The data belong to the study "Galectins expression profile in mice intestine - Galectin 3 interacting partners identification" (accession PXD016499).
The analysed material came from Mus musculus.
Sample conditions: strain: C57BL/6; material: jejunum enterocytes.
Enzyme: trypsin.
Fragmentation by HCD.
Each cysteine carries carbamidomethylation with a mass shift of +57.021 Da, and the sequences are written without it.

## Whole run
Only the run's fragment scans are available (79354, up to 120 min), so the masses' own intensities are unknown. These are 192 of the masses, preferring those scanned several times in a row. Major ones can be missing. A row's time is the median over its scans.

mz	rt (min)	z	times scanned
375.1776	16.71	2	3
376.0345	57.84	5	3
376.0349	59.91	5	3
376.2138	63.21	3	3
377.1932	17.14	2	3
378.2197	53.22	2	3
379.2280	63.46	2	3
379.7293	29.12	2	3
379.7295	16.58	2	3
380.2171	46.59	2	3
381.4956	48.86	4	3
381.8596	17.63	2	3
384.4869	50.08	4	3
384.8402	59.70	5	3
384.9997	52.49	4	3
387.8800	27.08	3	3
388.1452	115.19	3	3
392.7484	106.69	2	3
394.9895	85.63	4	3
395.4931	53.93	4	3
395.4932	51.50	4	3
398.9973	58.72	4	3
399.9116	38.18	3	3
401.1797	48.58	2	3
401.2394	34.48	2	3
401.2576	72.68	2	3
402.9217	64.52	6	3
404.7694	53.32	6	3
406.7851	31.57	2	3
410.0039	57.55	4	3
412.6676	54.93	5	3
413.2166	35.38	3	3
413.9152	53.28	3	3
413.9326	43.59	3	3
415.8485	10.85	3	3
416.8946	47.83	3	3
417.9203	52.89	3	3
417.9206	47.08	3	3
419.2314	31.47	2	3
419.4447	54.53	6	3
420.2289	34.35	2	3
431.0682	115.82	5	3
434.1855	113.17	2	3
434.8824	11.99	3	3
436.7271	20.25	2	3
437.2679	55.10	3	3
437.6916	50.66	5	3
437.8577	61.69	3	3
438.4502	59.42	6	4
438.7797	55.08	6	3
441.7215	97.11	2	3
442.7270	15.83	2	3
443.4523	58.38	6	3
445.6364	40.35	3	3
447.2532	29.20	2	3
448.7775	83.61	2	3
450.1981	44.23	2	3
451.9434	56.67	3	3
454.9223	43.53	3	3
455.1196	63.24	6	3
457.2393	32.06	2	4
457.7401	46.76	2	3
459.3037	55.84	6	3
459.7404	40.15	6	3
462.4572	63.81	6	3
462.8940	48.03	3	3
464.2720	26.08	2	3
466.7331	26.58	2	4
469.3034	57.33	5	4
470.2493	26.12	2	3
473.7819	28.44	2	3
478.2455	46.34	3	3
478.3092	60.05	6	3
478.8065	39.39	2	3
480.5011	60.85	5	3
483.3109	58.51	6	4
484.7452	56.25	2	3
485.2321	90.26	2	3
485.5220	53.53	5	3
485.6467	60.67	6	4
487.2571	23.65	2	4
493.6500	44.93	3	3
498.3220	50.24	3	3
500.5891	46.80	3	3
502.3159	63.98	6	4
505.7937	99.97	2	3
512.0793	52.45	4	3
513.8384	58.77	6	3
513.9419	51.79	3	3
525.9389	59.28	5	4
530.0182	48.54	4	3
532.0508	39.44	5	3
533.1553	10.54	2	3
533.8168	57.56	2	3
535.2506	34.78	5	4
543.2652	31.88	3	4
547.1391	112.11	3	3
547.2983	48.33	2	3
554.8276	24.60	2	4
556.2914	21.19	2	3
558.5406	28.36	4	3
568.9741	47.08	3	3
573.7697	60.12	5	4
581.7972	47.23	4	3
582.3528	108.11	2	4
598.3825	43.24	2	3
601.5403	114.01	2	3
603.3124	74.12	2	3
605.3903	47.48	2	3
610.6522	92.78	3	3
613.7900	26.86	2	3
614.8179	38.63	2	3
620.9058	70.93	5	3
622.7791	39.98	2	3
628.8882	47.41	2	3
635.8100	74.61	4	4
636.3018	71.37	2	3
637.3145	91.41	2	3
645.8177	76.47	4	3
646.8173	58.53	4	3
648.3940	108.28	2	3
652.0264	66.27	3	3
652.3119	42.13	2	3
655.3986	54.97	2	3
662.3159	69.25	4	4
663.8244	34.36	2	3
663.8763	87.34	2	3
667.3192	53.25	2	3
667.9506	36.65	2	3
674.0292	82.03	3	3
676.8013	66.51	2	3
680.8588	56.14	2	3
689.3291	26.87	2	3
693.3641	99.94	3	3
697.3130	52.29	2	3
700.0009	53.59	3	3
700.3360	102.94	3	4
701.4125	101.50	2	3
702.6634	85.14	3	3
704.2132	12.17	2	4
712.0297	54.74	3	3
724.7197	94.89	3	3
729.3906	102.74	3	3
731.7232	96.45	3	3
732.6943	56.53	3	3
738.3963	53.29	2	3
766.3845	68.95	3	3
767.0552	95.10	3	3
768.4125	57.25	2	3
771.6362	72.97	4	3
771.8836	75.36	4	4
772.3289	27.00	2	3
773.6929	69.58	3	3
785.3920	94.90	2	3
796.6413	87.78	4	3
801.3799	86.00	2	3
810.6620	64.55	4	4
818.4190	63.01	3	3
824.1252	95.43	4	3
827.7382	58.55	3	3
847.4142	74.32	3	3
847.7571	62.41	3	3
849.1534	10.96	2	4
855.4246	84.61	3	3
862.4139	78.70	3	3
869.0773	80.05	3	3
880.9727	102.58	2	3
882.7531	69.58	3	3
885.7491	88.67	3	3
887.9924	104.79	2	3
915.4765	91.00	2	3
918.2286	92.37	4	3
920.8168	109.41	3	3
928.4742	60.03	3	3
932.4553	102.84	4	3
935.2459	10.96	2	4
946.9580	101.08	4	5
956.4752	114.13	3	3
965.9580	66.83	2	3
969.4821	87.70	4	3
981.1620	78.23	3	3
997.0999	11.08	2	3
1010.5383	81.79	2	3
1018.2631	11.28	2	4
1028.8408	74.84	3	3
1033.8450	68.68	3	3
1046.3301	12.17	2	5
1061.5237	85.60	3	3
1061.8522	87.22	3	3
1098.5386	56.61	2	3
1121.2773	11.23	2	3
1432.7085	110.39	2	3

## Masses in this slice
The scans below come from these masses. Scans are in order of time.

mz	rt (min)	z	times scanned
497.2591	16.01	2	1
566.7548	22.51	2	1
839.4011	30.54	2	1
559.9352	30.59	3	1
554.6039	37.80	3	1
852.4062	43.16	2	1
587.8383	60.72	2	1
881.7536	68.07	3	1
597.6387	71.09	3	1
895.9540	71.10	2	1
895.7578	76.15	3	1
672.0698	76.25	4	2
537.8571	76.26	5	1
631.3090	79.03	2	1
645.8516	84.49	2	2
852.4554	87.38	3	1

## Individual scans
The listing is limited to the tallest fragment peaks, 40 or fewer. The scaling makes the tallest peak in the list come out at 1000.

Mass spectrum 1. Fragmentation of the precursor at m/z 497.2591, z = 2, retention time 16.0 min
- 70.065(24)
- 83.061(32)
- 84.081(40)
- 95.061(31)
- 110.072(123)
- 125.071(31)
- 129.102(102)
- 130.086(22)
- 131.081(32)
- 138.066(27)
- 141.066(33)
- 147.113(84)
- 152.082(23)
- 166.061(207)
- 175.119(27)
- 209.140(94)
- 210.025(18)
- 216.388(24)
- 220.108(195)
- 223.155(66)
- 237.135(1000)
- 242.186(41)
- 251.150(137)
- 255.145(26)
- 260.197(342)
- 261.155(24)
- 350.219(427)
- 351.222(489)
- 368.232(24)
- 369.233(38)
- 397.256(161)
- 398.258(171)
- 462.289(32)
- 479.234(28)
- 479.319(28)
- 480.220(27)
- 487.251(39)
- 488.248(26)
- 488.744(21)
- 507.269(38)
Ion assignments: 147.113 y1, 261.155 y2, 487.251 y4, 251.150 b2, 507.269 b4, 129.102 y1-H2O, 130.086 y1-NH3, 223.155 a2, 488.744 prec-NH3++, 70.065 imm. P, 84.081 imm. K-NH3, 110.072 imm. H
First choice: HLQQPENK (confidence 90%)

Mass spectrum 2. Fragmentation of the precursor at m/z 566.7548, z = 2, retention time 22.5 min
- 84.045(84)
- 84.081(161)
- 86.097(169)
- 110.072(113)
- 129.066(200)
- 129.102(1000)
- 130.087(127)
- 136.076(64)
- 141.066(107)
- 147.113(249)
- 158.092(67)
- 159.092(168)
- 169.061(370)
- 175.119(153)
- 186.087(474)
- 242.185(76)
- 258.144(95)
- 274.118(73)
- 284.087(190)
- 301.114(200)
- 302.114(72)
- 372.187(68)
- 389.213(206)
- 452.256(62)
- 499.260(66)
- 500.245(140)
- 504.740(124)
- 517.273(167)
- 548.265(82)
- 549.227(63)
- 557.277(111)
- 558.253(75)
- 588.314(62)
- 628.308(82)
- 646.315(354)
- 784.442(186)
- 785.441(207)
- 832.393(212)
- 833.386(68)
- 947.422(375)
Ion assignments: 147.113 y1, 389.213 y3, 517.273 y4, 646.315 y5, 832.393 y6, 947.422 y7, 186.087 b2, 301.114 b3, 129.102 y1-H2O, 130.087 y1-NH3, 258.144 y2-NH3, 372.187 y3-NH3, 499.260 y4-H2O, 500.245 y4-NH3, 628.308 y5-H2O, 169.061 b2-NH3, 284.087 b3-NH3, 158.092 a2, 274.118 internal DW-CO, 302.114 internal DW, 84.045 imm. E-H2O, 84.081 imm. K-NH3, 159.092 imm. W
First choice: GQDWEQNQK (confidence 99%)

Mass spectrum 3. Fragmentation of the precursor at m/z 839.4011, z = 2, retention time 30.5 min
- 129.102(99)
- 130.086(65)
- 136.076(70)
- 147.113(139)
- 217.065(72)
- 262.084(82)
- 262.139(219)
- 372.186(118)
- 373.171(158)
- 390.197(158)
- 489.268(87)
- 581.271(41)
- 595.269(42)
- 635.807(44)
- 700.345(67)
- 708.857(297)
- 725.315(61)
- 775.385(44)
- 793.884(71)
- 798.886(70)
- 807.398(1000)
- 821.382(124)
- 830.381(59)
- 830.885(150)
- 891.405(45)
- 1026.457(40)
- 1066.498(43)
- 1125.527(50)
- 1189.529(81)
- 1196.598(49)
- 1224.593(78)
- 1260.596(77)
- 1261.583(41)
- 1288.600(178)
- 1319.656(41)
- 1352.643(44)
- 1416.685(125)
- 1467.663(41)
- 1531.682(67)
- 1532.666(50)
Ion assignments: 147.113 y1, 262.139 y2, 390.197 y3, 489.268 y4, 1066.498 y9, 1319.656 y11, 708.857 y12++, 262.084 b2, 1026.457 b9, 1189.529 b10, 595.269 b10++, 1288.600 b11, 1531.682 b13, 129.102 y1-H2O, 130.086 y1-NH3, 372.186 y3-H2O, 373.171 y3-NH3, 700.345 y12-NH3++, 1125.527 b10-CH4SO, 1224.593 b11-CH4SO, 1260.596 a11, 807.398 prec-CH4SO++, 830.381 prec-H2O++, 830.885 prec-NH3++, 136.076 imm. Y
First choice: M[+15.9949]NPPRPETSYVQDK (confidence 99%)

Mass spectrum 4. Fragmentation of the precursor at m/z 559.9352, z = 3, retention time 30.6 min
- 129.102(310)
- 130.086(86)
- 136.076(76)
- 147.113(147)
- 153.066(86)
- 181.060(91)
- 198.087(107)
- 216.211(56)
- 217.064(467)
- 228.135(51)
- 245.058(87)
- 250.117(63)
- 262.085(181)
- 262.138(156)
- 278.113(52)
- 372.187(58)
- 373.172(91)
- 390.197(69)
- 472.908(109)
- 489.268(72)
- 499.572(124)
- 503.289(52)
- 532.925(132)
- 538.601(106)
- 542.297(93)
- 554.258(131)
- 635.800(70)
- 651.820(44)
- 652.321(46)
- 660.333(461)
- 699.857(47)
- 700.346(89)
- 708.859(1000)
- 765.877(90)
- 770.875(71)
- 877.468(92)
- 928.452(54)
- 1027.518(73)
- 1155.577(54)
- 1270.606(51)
Same neutral mass as scan 3, at another charge and at about the same time. The peaks in common include scan 3's b2, y1, y2, y3, y4 and y12++.
Ion assignments: 147.113 y1, 262.138 y2, 390.197 y3, 489.268 y4, 652.321 y5, 660.333 y11++, 708.859 y12++, 472.908 y12+++, 765.877 y13++, 262.085 b2, 129.102 y1-H2O, 130.086 y1-NH3, 372.187 y3-H2O, 373.172 y3-NH3, 651.820 y11-NH3++, 699.857 y12-H2O++, 700.346 y12-NH3++, 198.087 b2-CH4SO, 245.058 b2-NH3, 1270.606 b11-H2O, 635.800 b11-H2O++, 538.601 prec-CH4SO+++, 554.258 prec-NH3+++, 228.135 internal VQ, 136.076 imm. Y
First choice: M[+15.9949]NPPRPETSYVQDK (confidence 99%)

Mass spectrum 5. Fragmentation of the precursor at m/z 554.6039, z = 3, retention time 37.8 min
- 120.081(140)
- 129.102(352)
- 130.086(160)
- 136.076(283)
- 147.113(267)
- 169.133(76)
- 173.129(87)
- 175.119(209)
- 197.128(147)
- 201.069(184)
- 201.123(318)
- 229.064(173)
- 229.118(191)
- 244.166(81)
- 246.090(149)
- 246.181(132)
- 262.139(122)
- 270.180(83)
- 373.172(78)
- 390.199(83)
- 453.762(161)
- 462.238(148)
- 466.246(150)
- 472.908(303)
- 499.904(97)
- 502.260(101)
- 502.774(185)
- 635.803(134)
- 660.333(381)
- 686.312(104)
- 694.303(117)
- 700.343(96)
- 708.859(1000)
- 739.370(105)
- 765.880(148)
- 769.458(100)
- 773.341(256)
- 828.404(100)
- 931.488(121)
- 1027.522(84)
Against scan 4, this peptide measures about 15.99 Da lighter. The peaks in common include that scan's y1, y2, y3, y11++, y12++, y12+++ and y13++. Moved by the same mass: scan 4's b2 to 246.090.
Ion assignments: 147.113 y1, 262.139 y2, 390.199 y3, 660.333 y11++, 708.859 y12++, 472.908 y12+++, 765.880 y13++, 246.090 b2, 129.102 y1-H2O, 130.086 y1-NH3, 373.172 y3-NH3, 700.343 y12-NH3++, 229.064 b2-NH3, 136.076 imm. Y
First choice: MNPPRPETSYVQDK (confidence 99%)

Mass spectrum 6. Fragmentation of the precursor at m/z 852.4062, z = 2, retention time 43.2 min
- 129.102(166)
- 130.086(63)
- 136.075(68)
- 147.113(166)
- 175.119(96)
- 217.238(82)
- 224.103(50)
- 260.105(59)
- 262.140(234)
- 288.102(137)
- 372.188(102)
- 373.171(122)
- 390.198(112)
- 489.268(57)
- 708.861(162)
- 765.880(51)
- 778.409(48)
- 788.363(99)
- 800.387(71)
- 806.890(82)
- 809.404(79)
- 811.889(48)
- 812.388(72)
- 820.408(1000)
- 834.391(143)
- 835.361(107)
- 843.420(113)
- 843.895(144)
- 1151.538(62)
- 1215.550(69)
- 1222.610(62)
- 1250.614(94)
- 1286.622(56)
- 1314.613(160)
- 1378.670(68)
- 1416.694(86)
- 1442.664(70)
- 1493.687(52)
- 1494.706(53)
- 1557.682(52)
Compared with scan 5, this peptide measures about 42.01 Da heavier. The peaks in common include scan 5's y1, y2, y3, y12++ and y13++. Shifted by that mass: that scan's b2 to 288.102.
Ion assignments: 147.113 y1, 262.140 y2, 390.198 y3, 489.268 y4, 1222.610 y10, 708.861 y12++, 765.880 y13++, 288.102 b2, 1215.550 b10, 1314.613 b11, 1442.664 b12, 129.102 y1-H2O, 130.086 y1-NH3, 372.188 y3-H2O, 373.171 y3-NH3, 260.105 a2, 1286.622 a11, 843.895 prec-NH3++, 136.075 imm. Y
First choice: [+42.0106]-MNPPRPETSYVQDK (confidence 80%) or something else (confidence 20%)

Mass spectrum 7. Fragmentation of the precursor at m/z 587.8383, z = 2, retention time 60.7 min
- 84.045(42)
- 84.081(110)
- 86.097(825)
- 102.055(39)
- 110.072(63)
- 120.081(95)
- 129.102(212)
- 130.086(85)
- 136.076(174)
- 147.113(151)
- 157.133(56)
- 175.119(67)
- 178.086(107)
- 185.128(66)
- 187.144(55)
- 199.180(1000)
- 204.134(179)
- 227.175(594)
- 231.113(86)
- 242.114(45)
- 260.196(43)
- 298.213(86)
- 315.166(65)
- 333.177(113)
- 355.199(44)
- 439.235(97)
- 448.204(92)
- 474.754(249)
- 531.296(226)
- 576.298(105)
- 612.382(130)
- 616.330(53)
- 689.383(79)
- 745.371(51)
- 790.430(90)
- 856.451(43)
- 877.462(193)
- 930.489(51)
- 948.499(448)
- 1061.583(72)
Ion assignments: 147.113 y1, 204.134 y2, 333.177 y3, 448.204 y4, 576.298 y5, 689.383 y6, 790.430 y7, 877.462 y8, 439.235 y8++, 948.499 y9, 474.754 y9++, 1061.583 y10, 531.296 y10++, 227.175 b2, 298.213 b3, 129.102 y1-H2O, 130.086 y1-NH3, 315.166 y3-H2O, 930.489 y9-H2O, 199.180 a2, 157.133 internal LA-CO, 185.128 internal LA, 84.045 imm. E-H2O, 84.081 imm. K-NH3, 86.097 imm. L/I, 102.055 imm. E
First choice: ILASTLKDEGK (confidence 99%)

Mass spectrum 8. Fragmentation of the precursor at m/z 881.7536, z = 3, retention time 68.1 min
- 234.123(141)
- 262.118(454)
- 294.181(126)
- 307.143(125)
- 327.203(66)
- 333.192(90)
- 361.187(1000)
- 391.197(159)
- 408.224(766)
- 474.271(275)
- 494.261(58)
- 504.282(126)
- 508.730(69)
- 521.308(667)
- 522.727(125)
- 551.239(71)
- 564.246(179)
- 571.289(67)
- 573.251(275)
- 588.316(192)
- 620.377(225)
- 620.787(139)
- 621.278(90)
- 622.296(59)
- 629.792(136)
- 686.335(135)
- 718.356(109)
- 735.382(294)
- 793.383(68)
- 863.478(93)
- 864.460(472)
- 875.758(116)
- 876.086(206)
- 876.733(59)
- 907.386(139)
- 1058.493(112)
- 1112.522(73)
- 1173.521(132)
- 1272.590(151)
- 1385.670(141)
Ion assignments: 307.143 y2, 1058.493 y9, 1173.521 y10, 1272.590 y11, 1385.670 y12, 907.386 b7, 522.727 b8++, 573.251 b9++, 629.792 b10++, 686.335 b11++, 793.383 b13++, 1112.522 b19++, 564.246 b9-H2O++, 620.787 b10-H2O++, 621.278 b10-NH3++
First choice: RCEAFGWHTIIVDGHSVEELCK (confidence 90%)

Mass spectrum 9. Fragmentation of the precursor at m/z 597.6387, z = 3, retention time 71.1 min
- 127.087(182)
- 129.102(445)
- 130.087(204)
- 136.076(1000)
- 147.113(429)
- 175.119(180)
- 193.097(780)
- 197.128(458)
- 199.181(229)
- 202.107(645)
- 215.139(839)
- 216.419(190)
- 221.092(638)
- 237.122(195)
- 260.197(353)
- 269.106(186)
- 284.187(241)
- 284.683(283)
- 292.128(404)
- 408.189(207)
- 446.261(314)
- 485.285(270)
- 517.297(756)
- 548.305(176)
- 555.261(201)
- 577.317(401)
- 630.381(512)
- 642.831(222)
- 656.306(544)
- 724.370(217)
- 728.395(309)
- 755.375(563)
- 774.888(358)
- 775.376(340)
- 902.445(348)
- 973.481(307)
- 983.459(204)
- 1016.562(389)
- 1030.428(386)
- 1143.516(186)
Ion assignments: 147.113 y1, 260.197 y2, 446.261 y4, 517.297 y5, 630.381 y6, 1016.562 y10, 577.317 y11++, 642.831 y12++, 724.370 y13++, 774.888 y14++, 129.102 y1-H2O, 130.087 y1-NH3, 1030.428 b9-H2O, 1143.516 b10-H2O, 215.139 a2, 269.106 internal MH, 136.076 imm. Y
First choice: EITYMHSEGILAGELK (confidence 99%)

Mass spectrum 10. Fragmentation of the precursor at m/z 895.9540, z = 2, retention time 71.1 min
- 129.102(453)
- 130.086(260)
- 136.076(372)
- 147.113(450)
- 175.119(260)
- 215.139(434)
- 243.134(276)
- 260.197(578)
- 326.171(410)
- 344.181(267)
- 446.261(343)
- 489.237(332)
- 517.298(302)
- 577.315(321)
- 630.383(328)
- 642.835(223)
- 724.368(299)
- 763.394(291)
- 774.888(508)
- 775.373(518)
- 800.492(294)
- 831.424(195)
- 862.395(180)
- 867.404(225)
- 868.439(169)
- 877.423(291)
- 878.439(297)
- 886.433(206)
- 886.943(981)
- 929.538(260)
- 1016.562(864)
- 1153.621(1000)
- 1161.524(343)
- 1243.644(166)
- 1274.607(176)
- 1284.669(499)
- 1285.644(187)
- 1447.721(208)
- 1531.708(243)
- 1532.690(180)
Same neutral mass as scan 9, in a different charge state and at about the same time. Shared peaks include that scan's y4, y5, y6, y10, y11++, y12++, y13++ and y14++.
Ion assignments: 147.113 y1, 260.197 y2, 446.261 y4, 517.298 y5, 630.383 y6, 800.492 y8, 929.538 y9, 1016.562 y10, 1153.621 y11, 577.315 y11++, 1284.669 y12, 642.835 y12++, 1447.721 y13, 724.368 y13++, 774.888 y14++, 243.134 b2, 344.181 b3, 1161.524 b10, 1274.607 b11, 1531.708 b14, 129.102 y1-H2O, 130.086 y1-NH3, 326.171 b3-H2O, 489.237 b4-H2O, 215.139 a2, 886.943 prec-H2O++, 136.076 imm. Y
First choice: EITYMHSEGILAGELK (confidence 99%)

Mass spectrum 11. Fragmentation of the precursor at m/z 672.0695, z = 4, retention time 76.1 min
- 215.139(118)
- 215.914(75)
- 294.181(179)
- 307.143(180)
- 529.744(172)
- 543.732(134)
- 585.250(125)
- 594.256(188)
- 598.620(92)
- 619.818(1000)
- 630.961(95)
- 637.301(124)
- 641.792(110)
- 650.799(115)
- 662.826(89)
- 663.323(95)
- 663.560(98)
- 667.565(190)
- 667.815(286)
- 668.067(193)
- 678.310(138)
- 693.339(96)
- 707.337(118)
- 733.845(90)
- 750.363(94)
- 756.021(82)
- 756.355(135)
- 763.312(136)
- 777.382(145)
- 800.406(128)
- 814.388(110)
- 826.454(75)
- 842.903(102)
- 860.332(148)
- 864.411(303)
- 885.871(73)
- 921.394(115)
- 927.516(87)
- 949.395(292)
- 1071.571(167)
Compared with scan 8, this peptide measures about 42.01 Da heavier. The peaks in common include scan 8's y2. Shifted by that mass, divided by the ion's charge: that scan's b7 to 949.395, b8++ to 543.732, b9++ to 594.256, b10++ to 650.799, b11++ to 707.337.
Ion assignments: 307.143 y2, 678.310 y5, 777.382 y6, 864.411 y7, 529.744 y9++, 693.339 y12++, 800.406 y14++, 763.312 b6, 949.395 b7, 543.732 b8++, 594.256 b9++, 650.799 b10++, 707.337 b11++, 814.388 b13++, 842.903 b14++, 756.021 b19+++, 585.250 b9-H2O++, 641.792 b10-H2O++, 667.565 prec-H2O++++, 667.815 prec-NH3++++, 215.139 internal TI, 668.067 prec-NH3++++ M+1, 756.355 b19+++ M+1
First choice: [+42.0106]-RCEAFGWHTIIVDGHSVEELCK (confidence 70%) or something else (confidence 30%)

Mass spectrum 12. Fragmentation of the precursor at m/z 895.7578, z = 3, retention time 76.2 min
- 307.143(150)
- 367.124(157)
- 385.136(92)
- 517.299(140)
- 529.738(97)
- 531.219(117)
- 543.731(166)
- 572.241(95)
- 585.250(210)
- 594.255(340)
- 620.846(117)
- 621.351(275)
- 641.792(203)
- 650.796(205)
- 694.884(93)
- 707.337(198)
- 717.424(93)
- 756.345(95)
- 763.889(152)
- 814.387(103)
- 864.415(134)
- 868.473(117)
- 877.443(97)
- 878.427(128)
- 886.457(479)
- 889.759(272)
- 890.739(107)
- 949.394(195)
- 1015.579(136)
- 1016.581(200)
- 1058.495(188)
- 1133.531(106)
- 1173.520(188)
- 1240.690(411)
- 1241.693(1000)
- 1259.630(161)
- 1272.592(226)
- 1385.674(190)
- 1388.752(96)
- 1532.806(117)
Ion assignments: none
First choice: unassigned

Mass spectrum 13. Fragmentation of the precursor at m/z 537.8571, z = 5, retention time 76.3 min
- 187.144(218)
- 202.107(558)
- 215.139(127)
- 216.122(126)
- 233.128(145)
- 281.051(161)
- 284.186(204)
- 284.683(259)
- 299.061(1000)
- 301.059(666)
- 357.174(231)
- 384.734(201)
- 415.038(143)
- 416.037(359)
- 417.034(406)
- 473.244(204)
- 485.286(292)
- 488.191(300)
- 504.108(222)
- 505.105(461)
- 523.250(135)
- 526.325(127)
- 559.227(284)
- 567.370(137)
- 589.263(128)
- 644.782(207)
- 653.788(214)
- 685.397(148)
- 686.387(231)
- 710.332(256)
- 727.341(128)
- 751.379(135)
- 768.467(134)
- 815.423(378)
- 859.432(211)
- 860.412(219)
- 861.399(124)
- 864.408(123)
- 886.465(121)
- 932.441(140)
Ion assignments: none
First choice: unknown

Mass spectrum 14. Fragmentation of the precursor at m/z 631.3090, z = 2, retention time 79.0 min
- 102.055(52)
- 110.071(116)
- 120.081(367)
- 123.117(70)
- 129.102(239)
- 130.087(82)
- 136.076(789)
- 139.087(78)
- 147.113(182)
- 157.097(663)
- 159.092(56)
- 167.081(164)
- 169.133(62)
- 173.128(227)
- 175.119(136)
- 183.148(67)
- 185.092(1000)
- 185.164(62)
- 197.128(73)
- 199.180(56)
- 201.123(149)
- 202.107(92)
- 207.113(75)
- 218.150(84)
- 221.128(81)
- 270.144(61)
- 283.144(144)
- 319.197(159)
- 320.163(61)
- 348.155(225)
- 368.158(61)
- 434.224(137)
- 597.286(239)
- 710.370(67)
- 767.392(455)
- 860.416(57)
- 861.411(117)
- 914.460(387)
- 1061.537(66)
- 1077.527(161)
Ion assignments: 147.113 y1, 218.150 y2, 319.197 y3, 434.224 y4, 597.286 y5, 710.370 y6, 767.392 y7, 914.460 y8, 1077.527 y9, 185.092 b2, 348.155 b3, 129.102 y1-H2O, 130.087 y1-NH3, 201.123 y2-NH3, 167.081 b2-H2O, 157.097 a2, 320.163 a3, 368.158 internal YFG, 120.081 imm. F, 136.076 imm. Y
First choice: [+42.0106]-AAYFGIYDTAK (confidence 85%) or something else (confidence 15%)

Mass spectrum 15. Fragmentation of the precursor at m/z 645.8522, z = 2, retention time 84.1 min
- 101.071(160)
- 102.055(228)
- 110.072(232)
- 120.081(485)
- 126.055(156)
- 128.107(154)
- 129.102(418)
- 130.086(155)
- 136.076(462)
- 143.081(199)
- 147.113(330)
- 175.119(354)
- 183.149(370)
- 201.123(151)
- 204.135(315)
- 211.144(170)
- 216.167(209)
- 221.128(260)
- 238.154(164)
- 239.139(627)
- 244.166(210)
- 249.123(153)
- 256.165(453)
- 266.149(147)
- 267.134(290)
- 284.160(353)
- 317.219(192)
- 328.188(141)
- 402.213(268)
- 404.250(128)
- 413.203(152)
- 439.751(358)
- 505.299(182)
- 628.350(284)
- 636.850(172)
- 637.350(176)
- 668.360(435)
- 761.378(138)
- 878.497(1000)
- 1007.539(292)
Ion assignments: none
First choice: unassigned

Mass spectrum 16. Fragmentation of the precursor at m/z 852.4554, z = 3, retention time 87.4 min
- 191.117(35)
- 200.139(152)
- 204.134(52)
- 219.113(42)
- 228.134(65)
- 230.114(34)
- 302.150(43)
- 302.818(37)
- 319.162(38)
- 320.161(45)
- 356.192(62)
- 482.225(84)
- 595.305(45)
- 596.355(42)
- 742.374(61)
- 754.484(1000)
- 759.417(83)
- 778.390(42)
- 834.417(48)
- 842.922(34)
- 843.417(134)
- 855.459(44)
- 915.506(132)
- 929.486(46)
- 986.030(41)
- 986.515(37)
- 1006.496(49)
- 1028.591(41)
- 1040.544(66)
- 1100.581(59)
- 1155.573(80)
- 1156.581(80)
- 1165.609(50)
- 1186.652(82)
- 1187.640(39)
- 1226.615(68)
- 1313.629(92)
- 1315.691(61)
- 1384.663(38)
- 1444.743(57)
Ion assignments: 596.355 y5, 759.417 y6, 915.506 y8, 1028.591 y9, 1186.652 y11, 1315.691 y12, 1444.743 y13, 929.486 y17++, 986.030 y18++, 1100.581 y20++, 228.134 b2, 356.192 b3, 778.390 y14-NH3++, 200.139 a2
First choice: NLQTQLTALQEEGTLGVYHAQLK (confidence 99%)
Likely also present: FATASADGQIFIYDGK [z=2] - 204.134 y2, 219.113 b2, 319.162 y3, 320.161 b3, 482.225 y4, 595.305 y5, 742.374 y6, 855.459 y7, 1040.544 y9, 1155.573 y10, 1313.629 y12

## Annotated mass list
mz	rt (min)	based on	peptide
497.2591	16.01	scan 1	HLQQPENK
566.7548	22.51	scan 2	GQDWEQNQK
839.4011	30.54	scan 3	M[+15.9949]NPPRPETSYVQDK
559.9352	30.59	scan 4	M[+15.9949]NPPRPETSYVQDK
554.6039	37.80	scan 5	MNPPRPETSYVQDK
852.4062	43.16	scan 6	[+42.0106]-MNPPRPETSYVQDK (uncertain)
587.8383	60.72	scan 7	ILASTLKDEGK
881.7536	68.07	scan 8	RCEAFGWHTIIVDGHSVEELCK
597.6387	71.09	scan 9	EITYMHSEGILAGELK
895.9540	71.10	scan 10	EITYMHSEGILAGELK
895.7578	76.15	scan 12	unknown
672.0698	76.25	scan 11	[+42.0106]-RCEAFGWHTIIVDGHSVEELCK (uncertain)
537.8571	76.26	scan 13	unknown
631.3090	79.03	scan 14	[+42.0106]-AAYFGIYDTAK
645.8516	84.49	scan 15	unknown
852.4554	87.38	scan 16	NLQTQLTALQEEGTLGVYHAQLK